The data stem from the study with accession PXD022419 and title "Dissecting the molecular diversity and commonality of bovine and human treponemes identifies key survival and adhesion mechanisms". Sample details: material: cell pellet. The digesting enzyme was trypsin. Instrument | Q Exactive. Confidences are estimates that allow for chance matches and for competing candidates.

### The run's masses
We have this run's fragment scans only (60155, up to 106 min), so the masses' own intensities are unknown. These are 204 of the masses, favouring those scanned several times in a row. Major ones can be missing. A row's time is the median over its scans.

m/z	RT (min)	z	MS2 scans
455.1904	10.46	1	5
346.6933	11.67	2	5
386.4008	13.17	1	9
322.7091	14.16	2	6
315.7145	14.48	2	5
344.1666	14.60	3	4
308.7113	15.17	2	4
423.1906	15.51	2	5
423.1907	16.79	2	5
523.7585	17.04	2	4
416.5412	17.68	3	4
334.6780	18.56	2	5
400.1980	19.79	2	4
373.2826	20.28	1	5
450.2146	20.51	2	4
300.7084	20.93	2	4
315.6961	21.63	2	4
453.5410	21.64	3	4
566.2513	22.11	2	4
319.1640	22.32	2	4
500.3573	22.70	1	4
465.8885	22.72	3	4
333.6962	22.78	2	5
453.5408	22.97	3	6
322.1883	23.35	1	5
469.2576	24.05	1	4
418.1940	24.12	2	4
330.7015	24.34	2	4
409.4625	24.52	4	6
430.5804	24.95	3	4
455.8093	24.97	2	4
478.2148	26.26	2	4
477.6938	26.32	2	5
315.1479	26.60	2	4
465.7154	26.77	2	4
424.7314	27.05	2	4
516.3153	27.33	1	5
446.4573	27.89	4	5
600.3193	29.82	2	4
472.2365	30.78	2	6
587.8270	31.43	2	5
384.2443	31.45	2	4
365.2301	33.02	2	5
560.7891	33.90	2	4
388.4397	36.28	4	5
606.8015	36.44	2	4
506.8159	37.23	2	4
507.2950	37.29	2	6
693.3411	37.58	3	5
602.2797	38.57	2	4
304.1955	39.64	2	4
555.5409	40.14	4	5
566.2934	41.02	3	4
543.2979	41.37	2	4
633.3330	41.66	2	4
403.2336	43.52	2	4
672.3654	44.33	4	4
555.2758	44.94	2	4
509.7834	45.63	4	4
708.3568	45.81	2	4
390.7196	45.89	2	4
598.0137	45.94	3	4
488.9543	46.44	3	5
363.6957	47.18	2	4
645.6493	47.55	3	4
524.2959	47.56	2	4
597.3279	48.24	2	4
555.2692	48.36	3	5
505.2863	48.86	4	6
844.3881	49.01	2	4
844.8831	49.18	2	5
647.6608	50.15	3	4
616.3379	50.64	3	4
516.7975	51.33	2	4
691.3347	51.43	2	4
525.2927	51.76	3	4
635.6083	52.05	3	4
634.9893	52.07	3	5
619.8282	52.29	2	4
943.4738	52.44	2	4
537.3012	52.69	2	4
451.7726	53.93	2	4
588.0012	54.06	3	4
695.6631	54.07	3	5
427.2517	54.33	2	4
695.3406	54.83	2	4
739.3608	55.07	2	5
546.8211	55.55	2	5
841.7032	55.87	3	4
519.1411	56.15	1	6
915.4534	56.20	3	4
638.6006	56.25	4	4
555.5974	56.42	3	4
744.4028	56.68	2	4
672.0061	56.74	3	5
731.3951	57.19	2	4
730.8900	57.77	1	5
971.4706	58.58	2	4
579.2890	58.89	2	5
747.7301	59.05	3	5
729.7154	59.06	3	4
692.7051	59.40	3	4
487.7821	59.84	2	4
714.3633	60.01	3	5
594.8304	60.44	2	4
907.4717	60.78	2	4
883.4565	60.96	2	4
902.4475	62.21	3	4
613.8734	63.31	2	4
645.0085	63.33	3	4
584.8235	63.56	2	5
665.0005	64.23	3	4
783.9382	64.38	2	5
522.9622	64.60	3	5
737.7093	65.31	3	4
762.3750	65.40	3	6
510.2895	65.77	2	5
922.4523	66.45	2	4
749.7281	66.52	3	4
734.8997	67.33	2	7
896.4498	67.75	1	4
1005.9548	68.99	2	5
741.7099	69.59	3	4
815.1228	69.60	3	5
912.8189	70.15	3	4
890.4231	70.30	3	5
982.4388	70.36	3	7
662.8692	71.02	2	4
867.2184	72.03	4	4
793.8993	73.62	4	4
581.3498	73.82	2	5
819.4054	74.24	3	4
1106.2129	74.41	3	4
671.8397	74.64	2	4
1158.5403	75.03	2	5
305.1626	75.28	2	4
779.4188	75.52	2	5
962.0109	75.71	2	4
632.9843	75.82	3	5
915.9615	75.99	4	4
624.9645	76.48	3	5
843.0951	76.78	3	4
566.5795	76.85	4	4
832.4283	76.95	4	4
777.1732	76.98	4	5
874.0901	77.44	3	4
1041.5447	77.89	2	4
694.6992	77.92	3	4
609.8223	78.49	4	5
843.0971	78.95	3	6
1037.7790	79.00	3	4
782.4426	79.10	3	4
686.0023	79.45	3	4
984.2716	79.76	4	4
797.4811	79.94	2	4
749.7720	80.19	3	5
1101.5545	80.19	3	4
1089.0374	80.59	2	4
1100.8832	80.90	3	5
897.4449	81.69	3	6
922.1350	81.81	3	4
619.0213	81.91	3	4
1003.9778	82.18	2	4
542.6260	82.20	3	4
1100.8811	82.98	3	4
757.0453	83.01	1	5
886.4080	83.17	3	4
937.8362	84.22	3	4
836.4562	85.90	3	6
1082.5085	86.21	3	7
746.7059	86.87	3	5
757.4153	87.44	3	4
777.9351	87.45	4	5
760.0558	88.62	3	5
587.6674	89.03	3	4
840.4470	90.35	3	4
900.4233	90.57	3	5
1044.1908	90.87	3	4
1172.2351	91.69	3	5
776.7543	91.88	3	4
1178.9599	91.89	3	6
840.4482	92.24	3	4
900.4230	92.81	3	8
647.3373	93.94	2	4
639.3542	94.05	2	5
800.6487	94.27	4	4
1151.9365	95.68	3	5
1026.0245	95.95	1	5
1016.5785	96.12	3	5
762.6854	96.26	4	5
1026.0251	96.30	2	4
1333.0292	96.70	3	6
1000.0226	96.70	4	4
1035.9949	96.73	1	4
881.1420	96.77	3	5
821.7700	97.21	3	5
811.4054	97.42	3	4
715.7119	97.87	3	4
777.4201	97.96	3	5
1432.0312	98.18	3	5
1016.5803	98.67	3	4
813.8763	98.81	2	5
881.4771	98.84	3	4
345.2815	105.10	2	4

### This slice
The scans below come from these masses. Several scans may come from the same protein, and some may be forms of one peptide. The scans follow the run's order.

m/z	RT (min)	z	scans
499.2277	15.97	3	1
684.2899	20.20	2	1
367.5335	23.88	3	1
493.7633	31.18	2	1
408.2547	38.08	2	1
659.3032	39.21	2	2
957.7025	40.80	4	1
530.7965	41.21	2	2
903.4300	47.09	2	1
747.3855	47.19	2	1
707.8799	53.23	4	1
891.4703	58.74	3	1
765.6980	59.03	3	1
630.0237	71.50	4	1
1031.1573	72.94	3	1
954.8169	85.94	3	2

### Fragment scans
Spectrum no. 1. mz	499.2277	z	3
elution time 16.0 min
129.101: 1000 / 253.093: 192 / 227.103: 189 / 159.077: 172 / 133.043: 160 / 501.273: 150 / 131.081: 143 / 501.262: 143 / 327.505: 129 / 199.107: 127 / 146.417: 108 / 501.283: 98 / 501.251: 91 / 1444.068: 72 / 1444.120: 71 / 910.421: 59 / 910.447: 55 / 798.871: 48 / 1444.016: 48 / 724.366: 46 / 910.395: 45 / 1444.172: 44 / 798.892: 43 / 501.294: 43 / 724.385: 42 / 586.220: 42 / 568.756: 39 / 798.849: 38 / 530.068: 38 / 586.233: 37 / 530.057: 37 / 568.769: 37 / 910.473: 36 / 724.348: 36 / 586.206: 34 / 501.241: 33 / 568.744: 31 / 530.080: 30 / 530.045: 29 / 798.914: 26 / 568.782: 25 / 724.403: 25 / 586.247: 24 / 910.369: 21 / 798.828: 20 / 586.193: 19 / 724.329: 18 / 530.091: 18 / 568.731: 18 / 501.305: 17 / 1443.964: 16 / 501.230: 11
Top candidate: TGNSPETC(cam)SVC(cam)RK (less likely)
Source protein: Glutamyl-tRNA amidotransferase (FUT82_09340, A0AAE6IU26, Treponema phagedenis), if the peptide is right
Assigned peaks: y7 = 910.421, y9^2 = 568.769, b2 = 159.077, b6 = 586.247, y1-H2O = 129.101, a2 = 131.081, imm(C(cam)) = 133.043

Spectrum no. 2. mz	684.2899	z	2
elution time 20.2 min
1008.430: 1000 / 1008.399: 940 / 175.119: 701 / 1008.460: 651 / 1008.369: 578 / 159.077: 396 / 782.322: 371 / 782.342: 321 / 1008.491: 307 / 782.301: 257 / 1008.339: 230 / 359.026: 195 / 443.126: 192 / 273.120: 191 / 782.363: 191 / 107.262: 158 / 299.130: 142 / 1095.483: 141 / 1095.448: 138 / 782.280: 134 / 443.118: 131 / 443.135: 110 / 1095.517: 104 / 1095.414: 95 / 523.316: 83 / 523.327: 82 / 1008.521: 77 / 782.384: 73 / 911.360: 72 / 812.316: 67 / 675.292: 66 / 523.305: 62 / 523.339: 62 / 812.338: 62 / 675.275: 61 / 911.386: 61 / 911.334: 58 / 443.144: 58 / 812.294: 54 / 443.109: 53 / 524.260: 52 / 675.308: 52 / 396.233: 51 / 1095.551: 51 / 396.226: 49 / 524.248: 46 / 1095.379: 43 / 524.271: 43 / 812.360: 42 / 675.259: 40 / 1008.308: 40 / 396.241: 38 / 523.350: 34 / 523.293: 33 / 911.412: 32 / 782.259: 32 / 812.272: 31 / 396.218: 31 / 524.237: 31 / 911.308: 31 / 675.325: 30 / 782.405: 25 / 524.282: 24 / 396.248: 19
Top candidate: TGNSPETC(cam)SVC(cam)R (almost certain)
Source protein: Glutamyl-tRNA amidotransferase (FUT82_09340, A0AAE6IU26, Treponema phagedenis)
Assigned peaks: y1 = 175.119, y6 = 782.322, y7 = 911.360, y8 = 1008.430, y9 = 1095.448, b2 = 159.077, b3 = 273.120, prec-H2O^2 = 675.275

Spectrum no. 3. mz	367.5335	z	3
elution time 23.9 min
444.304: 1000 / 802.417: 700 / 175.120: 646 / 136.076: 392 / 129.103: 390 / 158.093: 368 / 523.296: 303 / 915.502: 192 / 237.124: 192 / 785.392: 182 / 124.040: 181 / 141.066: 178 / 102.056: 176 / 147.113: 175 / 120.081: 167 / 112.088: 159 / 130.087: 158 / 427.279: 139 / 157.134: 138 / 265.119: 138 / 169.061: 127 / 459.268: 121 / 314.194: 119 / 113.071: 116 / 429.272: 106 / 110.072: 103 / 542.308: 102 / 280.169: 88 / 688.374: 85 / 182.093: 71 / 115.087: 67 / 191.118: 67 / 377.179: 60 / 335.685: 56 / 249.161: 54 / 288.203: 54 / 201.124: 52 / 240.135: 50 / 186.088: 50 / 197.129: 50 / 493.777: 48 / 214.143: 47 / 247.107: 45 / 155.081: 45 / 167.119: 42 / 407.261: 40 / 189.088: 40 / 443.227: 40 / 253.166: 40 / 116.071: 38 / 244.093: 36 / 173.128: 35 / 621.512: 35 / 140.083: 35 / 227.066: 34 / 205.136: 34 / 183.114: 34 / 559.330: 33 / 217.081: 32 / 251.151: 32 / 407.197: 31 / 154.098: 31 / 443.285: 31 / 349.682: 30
Top candidate: NAINEDLRR (almost certain)
Source protein: Glutamyl-tRNA amidotransferase (FUT82_09340, A0AAE6IU26, Treponema phagedenis)
Assigned peaks: y1 = 175.120, y3 = 444.304, y4 = 559.330, y4^2 = 280.169, y5 = 688.374, y6 = 802.417, y7 = 915.502, y8^2 = 493.777, b2 = 186.088, y2-NH3 = 314.194, y3-NH3 = 427.279, y3-NH3^2 = 214.143, y4-NH3 = 542.308, y5-H2O^2 = 335.685, y6-NH3 = 785.392, b2-NH3 = 169.061, a2 = 158.093, int NE = 244.093, imm(E) = 102.056, imm(R-NH3) = 112.088

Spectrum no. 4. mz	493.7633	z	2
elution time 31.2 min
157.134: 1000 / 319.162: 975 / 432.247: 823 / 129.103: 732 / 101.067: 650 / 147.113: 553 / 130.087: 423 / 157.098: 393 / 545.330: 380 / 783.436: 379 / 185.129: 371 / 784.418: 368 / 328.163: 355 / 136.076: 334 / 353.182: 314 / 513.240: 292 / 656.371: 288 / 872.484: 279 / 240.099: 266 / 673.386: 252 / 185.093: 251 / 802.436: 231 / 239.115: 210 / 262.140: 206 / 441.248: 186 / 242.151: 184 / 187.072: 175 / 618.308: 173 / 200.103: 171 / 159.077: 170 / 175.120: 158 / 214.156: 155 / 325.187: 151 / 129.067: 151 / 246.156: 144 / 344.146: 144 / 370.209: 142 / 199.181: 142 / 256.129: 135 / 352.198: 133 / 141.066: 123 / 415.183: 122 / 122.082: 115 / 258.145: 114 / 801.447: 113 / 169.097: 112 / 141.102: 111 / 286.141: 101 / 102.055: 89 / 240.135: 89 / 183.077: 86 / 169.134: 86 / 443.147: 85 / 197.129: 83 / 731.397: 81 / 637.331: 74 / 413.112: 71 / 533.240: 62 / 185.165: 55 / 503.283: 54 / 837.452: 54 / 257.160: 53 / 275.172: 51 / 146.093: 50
Top candidate: SPAIDDLQK (almost certain)
Source protein: Protein-export membrane protein SecG (secG, A0A0B7GQC7, Treponema phagedenis)
Assigned peaks: y1 = 147.113, y2 = 275.172, y4 = 503.283, y5 = 618.308, y6 = 731.397, y7 = 802.436, b2 = 185.093, b3 = 256.129, y1-H2O = 129.103, y1-NH3 = 130.087, y2-H2O = 257.160, y2-NH3 = 258.145, y7-H2O = 784.418, a2 = 157.098, int IDD = 344.146, int AIDD = 415.183
Probable second peptide in the scan: LAQQIIGDK/2 at m/z 493.29, with b2 = 185.129, y2 = 262.140, y3 = 319.162, y4 = 432.247, b4 = 441.248, y5 = 545.330, y6 = 673.386, y7 = 801.447, y8 = 872.484

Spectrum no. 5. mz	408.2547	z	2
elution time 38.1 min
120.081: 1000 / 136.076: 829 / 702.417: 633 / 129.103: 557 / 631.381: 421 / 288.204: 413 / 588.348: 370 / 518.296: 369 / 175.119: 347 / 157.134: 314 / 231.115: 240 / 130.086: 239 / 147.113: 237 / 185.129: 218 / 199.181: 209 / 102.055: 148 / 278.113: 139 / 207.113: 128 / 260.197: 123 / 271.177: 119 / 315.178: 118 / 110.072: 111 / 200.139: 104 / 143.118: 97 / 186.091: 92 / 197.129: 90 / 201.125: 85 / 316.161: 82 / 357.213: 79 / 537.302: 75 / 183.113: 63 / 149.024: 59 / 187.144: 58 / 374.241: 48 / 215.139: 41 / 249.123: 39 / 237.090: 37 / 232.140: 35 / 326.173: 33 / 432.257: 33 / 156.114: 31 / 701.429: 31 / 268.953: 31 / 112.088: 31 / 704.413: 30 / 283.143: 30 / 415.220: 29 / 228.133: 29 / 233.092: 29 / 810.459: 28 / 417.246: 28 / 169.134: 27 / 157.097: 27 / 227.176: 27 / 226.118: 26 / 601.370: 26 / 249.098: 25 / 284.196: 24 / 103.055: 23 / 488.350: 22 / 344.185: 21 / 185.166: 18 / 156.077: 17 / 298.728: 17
Top candidate: IAITEIR (almost certain)
Source protein: Glutamyl-tRNA amidotransferase (FUT82_09340, A0AAE6IU26, Treponema phagedenis)
Assigned peaks: y1 = 175.119, y2 = 288.204, y3 = 417.246, y4 = 518.296, y5 = 631.381, y6 = 702.417, b2 = 185.129, y2-NH3 = 271.177, a2 = 157.134, int ITE-H2O = 326.173, int ITE = 344.185, int AITE = 415.220, imm(E) = 102.055, imm(R-NH3) = 112.088
Probable second peptide in the scan: LLGVVTGR/2 at m/z 407.76, with b2 = 227.176, y2 = 232.140, b3 = 284.196, y4 = 432.257, y6 = 588.348, y7 = 701.429

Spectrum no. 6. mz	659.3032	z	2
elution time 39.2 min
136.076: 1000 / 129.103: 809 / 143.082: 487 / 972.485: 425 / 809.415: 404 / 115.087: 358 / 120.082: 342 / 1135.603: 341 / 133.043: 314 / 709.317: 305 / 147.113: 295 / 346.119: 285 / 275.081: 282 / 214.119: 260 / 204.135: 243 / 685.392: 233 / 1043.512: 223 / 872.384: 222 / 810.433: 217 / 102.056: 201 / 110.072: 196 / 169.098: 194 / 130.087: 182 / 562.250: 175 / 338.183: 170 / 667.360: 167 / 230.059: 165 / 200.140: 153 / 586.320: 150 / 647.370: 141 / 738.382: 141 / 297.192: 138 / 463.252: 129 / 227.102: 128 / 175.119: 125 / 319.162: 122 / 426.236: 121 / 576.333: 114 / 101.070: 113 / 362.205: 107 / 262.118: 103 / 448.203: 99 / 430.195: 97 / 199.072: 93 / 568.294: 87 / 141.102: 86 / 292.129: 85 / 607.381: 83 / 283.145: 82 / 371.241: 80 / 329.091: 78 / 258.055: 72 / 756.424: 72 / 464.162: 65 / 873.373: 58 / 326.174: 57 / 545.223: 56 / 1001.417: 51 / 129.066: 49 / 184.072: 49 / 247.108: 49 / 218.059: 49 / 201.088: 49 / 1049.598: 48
Top candidate: C(cam)NAYAAVTEYR (almost certain)
Source protein: Glutamyl-tRNA amidotransferase (FUT82_09340, A0AAE6IU26, Treponema phagedenis)
Assigned peaks: y1 = 175.119, y2 = 338.183, y6 = 738.382, y7 = 809.415, y8 = 972.485, y9 = 1043.512, b2 = 275.081, b3 = 346.119, b2-NH3 = 258.055, b3-NH3 = 329.091, a1 = 133.043, imm(E) = 102.056, imm(Y) = 136.076
Probable second peptide in the scan: AAAAEPAKEPEVYALTSGAK/3 at m/z 658.68, with b2 = 143.082, y1 = 147.113, b3 = 214.119, y4 = 362.205, y5 = 463.252, y6 = 576.333, y7 = 647.370, y8 = 810.433, y11 = 1135.603

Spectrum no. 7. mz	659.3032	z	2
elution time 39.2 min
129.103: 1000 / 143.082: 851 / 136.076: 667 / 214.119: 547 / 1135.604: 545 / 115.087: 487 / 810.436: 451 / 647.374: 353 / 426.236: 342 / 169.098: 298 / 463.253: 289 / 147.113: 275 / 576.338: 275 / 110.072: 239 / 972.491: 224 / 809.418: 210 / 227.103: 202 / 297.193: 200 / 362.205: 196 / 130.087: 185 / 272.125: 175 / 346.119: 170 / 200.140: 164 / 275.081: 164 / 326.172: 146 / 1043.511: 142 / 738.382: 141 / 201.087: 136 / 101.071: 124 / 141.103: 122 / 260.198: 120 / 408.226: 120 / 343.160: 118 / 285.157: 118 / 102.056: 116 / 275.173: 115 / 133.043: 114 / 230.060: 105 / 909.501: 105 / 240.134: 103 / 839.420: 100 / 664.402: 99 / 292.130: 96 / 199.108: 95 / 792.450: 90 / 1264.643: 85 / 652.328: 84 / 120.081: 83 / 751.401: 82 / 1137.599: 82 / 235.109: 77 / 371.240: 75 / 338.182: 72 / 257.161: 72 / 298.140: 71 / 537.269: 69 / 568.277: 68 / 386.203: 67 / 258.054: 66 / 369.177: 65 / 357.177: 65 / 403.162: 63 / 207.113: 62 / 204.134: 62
Same precursor as scan 6 and at about the same time. Shared peaks include that scan's b2, b3, y2, y6, y7, y8 and y9.
Top candidate: C(cam)NAYAAVTEYR (almost certain)
Source protein: Glutamyl-tRNA amidotransferase (FUT82_09340, A0AAE6IU26, Treponema phagedenis)
Assigned peaks: y2 = 338.182, y4 = 568.277, y6 = 738.382, y7 = 809.418, y8 = 972.491, y9 = 1043.511, b2 = 275.081, b3 = 346.119, b2-NH3 = 258.054, a1 = 133.043, imm(E) = 102.056, imm(Y) = 136.076
Probable second peptide in the scan: AAAAEPAKEPEVYALTSGAK/3 at m/z 658.68, with b2 = 143.082, y1 = 147.113, b3 = 214.119, y3 = 275.173, b4 = 285.157, y4 = 362.205, y5 = 463.253, y6 = 576.338, y7 = 647.374, y8 = 810.436, y9 = 909.501, y11 = 1135.604, y12 = 1264.643

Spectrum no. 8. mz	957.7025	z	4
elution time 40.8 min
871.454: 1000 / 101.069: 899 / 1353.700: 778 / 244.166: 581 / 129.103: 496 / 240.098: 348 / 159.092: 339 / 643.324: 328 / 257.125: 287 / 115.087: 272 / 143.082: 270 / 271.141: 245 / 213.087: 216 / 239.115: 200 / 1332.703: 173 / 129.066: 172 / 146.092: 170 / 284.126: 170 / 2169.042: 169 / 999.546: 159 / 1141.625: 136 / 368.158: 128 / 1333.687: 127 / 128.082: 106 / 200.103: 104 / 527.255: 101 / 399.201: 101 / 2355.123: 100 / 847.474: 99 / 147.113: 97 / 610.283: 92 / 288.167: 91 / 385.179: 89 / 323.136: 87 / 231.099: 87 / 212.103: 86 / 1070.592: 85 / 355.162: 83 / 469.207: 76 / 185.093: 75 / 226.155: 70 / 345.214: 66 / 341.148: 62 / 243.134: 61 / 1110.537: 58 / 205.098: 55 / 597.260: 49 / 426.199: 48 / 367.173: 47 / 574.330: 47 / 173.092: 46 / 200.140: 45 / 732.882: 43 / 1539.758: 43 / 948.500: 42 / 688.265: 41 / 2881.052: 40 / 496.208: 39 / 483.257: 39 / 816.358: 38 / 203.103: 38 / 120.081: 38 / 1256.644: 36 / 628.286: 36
Top candidate: AAQQQQTETATEWWKDNDTNQPDAAKPAEQTTPK (highly likely)
Source protein: Protein-export membrane protein SecG (secG, A0A0B7GQC7, Treponema phagedenis)
Assigned peaks: y1 = 147.113, y2 = 244.166, y3 = 345.214, y8 = 871.454, y9 = 999.546, y10 = 1070.592, y11 = 1141.625, y12 = 1256.644, y13 = 1353.700, y20 = 2169.042, y21 = 2355.123, b2 = 143.082, b3 = 271.141, b4 = 399.201, b5 = 527.255, y1-H2O = 129.103, y2-H2O = 226.155, a2 = 115.087, int TA = 173.092, int PD-CO = 185.093, int AQ = 200.103, int AK = 200.140, int TT = 203.103, int PD = 213.087, int TE = 231.099, int QQ = 257.125, int PDA = 284.126, int QPD = 341.148, int PDAA = 355.162, int PAEQ = 426.199, int PDAAK = 483.257, imm(W) = 159.092

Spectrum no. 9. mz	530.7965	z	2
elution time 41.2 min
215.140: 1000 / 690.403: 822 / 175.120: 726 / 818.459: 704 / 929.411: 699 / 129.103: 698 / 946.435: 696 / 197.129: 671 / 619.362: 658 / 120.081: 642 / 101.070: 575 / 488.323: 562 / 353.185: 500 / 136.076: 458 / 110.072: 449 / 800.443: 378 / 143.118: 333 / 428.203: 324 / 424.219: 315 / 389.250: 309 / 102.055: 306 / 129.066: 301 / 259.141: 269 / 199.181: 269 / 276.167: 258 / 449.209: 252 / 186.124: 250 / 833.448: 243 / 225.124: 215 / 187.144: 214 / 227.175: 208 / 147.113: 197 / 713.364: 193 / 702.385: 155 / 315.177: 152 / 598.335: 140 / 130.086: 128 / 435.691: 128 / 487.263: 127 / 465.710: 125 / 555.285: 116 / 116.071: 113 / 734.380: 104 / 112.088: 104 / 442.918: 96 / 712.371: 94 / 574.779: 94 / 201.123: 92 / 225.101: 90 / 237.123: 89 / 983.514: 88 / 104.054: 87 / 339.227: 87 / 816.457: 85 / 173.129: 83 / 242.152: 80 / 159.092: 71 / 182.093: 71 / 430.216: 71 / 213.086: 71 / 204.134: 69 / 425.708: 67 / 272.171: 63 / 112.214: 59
Top candidate: EIQAMVITR (almost certain)
Source protein: Uncharacterized protein (FUT82_10095, A0AAE6M742, Treponema phagedenis)
Assigned peaks: y1 = 175.120, y2 = 276.167, y3 = 389.250, y4 = 488.323, y5 = 619.362, y6 = 690.403, y7 = 818.459, y2-NH3 = 259.141, y7-H2O = 800.443, b2-H2O = 225.124, b3-H2O = 353.185, b4-H2O = 424.219, a1 = 102.055, a2 = 215.140, int IQ = 242.152, int QAMV = 430.216, imm(Q) = 101.070, imm(M) = 104.054, imm(R-NH3) = 112.088

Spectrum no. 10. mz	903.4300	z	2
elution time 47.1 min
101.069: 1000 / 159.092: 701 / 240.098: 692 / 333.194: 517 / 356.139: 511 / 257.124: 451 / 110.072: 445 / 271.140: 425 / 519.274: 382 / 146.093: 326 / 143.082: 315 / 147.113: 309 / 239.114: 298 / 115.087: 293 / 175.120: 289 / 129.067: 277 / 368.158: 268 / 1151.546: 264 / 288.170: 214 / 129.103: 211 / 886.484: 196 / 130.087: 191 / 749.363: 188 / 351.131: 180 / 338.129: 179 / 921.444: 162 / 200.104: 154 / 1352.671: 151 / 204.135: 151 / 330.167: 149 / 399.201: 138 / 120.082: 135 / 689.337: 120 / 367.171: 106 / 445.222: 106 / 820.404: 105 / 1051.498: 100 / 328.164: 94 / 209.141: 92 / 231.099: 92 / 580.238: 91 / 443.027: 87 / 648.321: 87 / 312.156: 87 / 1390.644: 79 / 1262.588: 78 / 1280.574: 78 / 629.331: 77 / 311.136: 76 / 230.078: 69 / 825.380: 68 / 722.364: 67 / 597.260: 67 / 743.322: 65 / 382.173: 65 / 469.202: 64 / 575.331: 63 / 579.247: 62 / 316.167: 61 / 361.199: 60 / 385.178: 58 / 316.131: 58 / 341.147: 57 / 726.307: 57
Against scan 8, this peptide measures about 2021.94 Da lighter. Recurring here: scan 8's b2, b3, b4 and y1. Shifted by that mass: that scan's y21 to 333.194 (y2 here).
Top candidate: AAQQQQTETATEWWK (almost certain)
Source protein: Protein-export membrane protein SecG (secG, A0A0B7GQC7, Treponema phagedenis)
Assigned peaks: y1 = 147.113, y2 = 333.194, y3 = 519.274, y4 = 648.321, y5 = 749.363, y6 = 820.404, y7 = 921.444, y9 = 1151.546, b2 = 143.082, b3 = 271.140, b4 = 399.201, y1-H2O = 129.103, y1-NH3 = 130.087, y2-NH3 = 316.167, y10-NH3 = 1262.588, y11-NH3 = 1390.644, b4-NH3 = 382.173, a2 = 115.087, int AQQ = 328.164, imm(W) = 159.092

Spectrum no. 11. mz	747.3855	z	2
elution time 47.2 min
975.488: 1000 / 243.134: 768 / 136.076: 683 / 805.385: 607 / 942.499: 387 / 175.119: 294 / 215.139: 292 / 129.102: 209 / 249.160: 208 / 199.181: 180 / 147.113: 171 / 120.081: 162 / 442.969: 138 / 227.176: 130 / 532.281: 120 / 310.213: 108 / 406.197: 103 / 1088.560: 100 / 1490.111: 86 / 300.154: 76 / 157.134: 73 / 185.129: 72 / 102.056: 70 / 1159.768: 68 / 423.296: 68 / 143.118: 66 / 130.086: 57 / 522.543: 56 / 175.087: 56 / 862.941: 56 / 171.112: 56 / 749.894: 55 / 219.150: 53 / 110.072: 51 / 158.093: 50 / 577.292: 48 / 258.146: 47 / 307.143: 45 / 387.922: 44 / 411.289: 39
Top candidate: LEYIGIGSEGSVNR (highly likely)
Source protein: Glutamyl-tRNA amidotransferase (FUT82_09340, A0AAE6IU26, Treponema phagedenis)
Assigned peaks: y1 = 175.119, y5 = 532.281, y8 = 805.385, y10 = 975.488, b2 = 243.134, b3 = 406.197, y1-NH3 = 158.093, a2 = 215.139, int IG-CO = 143.118, int IG = 171.112, int IGS = 258.146, imm(E) = 102.056, imm(Y) = 136.076

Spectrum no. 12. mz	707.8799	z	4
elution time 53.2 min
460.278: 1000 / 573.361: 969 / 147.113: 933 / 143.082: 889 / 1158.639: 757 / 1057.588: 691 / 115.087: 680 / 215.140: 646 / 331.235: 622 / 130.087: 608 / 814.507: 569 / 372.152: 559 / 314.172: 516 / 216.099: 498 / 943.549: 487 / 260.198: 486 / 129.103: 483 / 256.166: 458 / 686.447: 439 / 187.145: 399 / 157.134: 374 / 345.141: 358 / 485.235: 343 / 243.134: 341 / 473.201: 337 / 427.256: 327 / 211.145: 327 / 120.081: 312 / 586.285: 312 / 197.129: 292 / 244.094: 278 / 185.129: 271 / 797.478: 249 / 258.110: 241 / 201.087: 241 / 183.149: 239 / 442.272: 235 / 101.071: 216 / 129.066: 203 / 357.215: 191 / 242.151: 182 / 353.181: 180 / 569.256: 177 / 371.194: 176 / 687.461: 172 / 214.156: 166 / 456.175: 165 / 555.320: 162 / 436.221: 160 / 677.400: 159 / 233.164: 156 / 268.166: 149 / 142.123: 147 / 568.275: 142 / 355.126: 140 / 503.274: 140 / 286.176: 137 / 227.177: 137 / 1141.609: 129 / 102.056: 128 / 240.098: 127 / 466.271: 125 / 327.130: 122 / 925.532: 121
Top candidate: RAFQLATINDPILEENDGKVVSTAAR (about even)
Source protein: DNA-directed RNA polymerase subunit omega (rpoZ, A0A0B7GZ33, Treponema phagedenis), if the peptide is right
Assigned peaks: b4 = 503.274, b4-H2O^2 = 243.134, imm(Q) = 101.071, imm(E) = 102.056, imm(F) = 120.081
Probable second peptide in the scan: AALTNEQIIEAIK/2 at m/z 707.40, with b2 = 143.082, y1 = 147.113, b3 = 256.166, y2 = 260.198, y3 = 331.235, b4 = 357.215, y4 = 460.278, y5 = 573.361, y6 = 686.447, y7 = 814.507, y8 = 943.549, y9 = 1057.588, y10 = 1158.639

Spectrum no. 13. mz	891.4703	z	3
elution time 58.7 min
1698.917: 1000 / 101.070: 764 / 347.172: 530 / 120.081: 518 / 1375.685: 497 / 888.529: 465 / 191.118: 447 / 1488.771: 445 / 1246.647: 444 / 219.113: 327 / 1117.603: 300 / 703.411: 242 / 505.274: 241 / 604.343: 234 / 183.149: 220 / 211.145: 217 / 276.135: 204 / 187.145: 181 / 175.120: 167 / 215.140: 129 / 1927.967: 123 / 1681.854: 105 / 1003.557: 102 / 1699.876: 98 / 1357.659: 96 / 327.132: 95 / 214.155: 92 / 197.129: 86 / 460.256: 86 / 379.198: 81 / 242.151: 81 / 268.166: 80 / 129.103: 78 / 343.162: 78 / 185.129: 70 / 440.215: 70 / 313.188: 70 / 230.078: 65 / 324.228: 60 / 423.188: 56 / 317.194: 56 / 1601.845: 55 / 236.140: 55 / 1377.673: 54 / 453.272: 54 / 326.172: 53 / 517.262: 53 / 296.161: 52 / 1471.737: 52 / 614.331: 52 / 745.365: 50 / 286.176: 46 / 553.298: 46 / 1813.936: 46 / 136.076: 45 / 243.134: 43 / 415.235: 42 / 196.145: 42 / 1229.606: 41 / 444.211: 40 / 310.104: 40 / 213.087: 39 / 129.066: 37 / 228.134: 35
Top candidate: AFQLATINDPILEENDGKVVSTAAR (almost certain)
Source protein: DNA-directed RNA polymerase subunit omega (rpoZ, A0A0B7GZ33, Treponema phagedenis)
Assigned peaks: y1 = 175.120, y3 = 317.194, y5 = 505.274, y6 = 604.343, y7 = 703.411, y9 = 888.529, y10 = 1003.557, y11 = 1117.603, y12 = 1246.647, y13 = 1375.685, y14 = 1488.771, y15 = 1601.845, y16 = 1698.917, y17 = 1813.936, y18 = 1927.967, b2 = 219.113, b3 = 347.172, b4 = 460.256, y12-NH3 = 1229.606, y14-NH3 = 1471.737, b6-H2O = 614.331, a2 = 191.118, int PI-CO = 183.149, int LA = 185.129, int TI-CO = 187.145, int TI-H2O = 197.129, int PI = 211.145, int DP = 213.087, int QL-CO = 214.155, int TI = 215.140, int IN = 228.134, int ND = 230.078, int QL = 242.151, int LE = 243.134, int LAT-H2O = 268.166, int FQ = 276.135, int LAT = 286.176, int QLA = 313.188, int PIL = 324.228, int DPI = 326.172, int NDP = 327.132, int IND = 343.162, int INDP = 440.215, int TIND = 444.211, int PILE = 453.272, imm(Q) = 101.070, imm(F) = 120.081

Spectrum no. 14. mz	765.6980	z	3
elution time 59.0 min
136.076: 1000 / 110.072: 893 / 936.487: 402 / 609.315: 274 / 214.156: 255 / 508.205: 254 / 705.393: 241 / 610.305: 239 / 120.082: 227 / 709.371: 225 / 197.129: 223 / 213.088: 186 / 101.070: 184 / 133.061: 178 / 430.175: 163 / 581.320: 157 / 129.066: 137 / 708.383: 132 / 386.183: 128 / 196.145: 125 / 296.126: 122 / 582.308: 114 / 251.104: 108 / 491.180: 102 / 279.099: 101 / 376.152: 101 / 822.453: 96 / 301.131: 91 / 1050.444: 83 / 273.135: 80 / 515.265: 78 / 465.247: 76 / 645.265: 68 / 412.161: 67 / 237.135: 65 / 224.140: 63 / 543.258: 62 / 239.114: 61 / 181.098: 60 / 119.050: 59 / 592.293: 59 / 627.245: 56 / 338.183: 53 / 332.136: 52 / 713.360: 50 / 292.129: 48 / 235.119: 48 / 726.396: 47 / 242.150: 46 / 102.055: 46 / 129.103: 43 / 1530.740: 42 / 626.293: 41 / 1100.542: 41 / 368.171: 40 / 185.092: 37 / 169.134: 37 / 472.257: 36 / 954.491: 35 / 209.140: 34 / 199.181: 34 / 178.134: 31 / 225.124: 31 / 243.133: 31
Top candidate: QIFTHVIDYQLEYHPDYN (highly likely)
Source protein: DNA-directed RNA polymerase subunit omega (rpoZ, A0A0B7GZ33, Treponema phagedenis)
Assigned peaks: y1 = 133.061, y2 = 296.126, y4 = 508.205, y5 = 645.265, y8 = 1050.444, b2 = 242.150, b6 = 726.396, y2-NH3 = 279.099, y4-NH3 = 491.180, b2-H2O = 224.140, b2-NH3 = 225.124, b4-H2O = 472.257, b5-H2O = 609.315, b5-NH3 = 610.305, b6-H2O = 708.383, b6-NH3 = 709.371, b7-NH3 = 822.453, b8-H2O = 936.487, b9-NH3 = 1100.542, a1 = 101.070, a2 = 214.156, int PD-CO = 185.092, int HV-CO = 209.140, int PD = 213.088, int HP = 235.119, int HV = 237.135, int TH = 239.114, int LE = 243.133, int YH-CO = 273.135, int YQ = 292.129, int YH = 301.131, int THV = 338.183, int FTH-H2O = 368.171, int PDY = 376.152, int FTH = 386.183, int EYH-H2O = 412.161, int EYH = 430.175, int HVID = 465.247, int LEYH = 543.258, imm(E) = 102.055, imm(H) = 110.072, imm(F) = 120.082, imm(Y) = 136.076

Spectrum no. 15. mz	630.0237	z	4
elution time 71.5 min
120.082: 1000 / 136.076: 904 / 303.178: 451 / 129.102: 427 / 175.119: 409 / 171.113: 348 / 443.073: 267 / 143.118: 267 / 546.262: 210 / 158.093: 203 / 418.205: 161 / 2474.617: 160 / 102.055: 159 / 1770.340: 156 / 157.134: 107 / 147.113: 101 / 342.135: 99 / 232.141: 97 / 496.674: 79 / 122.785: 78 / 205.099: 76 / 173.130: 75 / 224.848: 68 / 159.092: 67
Top candidate: no reliable match

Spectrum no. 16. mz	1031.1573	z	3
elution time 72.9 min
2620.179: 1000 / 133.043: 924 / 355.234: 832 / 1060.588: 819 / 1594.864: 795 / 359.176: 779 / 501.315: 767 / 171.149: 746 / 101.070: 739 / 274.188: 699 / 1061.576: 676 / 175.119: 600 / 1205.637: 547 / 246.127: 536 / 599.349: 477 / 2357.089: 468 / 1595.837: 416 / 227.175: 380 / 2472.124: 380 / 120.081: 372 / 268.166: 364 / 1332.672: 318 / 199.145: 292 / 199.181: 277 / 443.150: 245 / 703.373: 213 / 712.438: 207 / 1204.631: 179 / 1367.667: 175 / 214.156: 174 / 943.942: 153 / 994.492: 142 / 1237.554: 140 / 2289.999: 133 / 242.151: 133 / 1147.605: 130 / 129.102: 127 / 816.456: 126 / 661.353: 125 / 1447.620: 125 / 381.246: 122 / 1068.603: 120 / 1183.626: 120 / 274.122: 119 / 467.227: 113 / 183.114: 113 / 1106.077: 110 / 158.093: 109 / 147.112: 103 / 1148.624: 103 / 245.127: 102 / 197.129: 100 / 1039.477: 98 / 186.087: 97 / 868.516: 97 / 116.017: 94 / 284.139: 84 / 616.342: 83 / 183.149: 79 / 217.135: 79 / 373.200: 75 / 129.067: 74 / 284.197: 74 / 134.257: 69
Top candidate: unassigned
Part of the spectrum fits: LLQIPLNSDIQDIPLDVR/2 at m/z 1031.58, with y1 = 175.119, b2 = 227.175, y2 = 274.188, b3 = 355.234, y5 = 599.349, y6 = 712.438, y9 = 1068.603, y10 = 1183.626

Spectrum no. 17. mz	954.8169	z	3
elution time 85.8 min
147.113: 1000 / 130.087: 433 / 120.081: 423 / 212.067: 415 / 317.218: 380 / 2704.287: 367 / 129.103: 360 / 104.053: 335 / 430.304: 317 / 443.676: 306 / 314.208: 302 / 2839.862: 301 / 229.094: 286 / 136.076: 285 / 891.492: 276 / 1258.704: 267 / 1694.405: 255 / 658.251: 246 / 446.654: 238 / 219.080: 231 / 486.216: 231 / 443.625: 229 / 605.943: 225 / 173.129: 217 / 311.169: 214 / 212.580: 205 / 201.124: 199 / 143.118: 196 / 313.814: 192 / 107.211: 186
Top candidate: no reliable match

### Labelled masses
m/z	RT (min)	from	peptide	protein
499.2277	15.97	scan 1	TGNSPETC(cam)SVC(cam)RK (only a guess)	Glutamyl-tRNA amidotransferase (A0AAE6IU26), if the peptide is right
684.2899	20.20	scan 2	TGNSPETC(cam)SVC(cam)R	Glutamyl-tRNA amidotransferase (A0AAE6IU26)
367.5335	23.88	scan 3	NAINEDLRR	Glutamyl-tRNA amidotransferase (A0AAE6IU26)
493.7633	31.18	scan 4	SPAIDDLQK	secG
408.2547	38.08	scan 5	IAITEIR	Glutamyl-tRNA amidotransferase (A0AAE6IU26)
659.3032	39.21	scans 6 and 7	C(cam)NAYAAVTEYR	Glutamyl-tRNA amidotransferase (A0AAE6IU26)
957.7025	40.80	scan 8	AAQQQQTETATEWWKDNDTNQPDAAKPAEQTTPK	secG
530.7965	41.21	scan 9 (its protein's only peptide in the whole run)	EIQAMVITR	Uncharacterized protein (A0AAE6M742) (rests on one peptide)
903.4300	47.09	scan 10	AAQQQQTETATEWWK	secG
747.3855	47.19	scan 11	LEYIGIGSEGSVNR	Glutamyl-tRNA amidotransferase (A0AAE6IU26)
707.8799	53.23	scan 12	RAFQLATINDPILEENDGKVVSTAAR (only a guess)	rpoZ, if the peptide is right
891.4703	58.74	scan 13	AFQLATINDPILEENDGKVVSTAAR	rpoZ
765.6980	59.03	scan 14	QIFTHVIDYQLEYHPDYN	rpoZ
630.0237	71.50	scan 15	unlabelled	-
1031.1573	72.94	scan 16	unlabelled	-
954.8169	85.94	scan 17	unlabelled	-

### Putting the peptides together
- Scans 2, 3, 5, 6, 7 and 11: 5 peptides of Glutamyl-tRNA amidotransferase (FUT82_09340, A0AAE6IU26, Treponema phagedenis). These scans cover residues 32-43, 117-123, 175-188, 191-201 and 221-229 of its 807 residues. Scan 1 may belong here too.
- Scans 4, 8 and 10: 3 peptides of Protein-export membrane protein SecG (secG, A0A0B7GQC7, Treponema phagedenis). These scans cover residues 77-119 of its 128 residues.
- Scans 13 and 14: 2 peptides of DNA-directed RNA polymerase subunit omega (rpoZ, A0A0B7GZ33, Treponema phagedenis). These scans cover residues 26-68 of its 68 residues. Scan 12 may belong here too.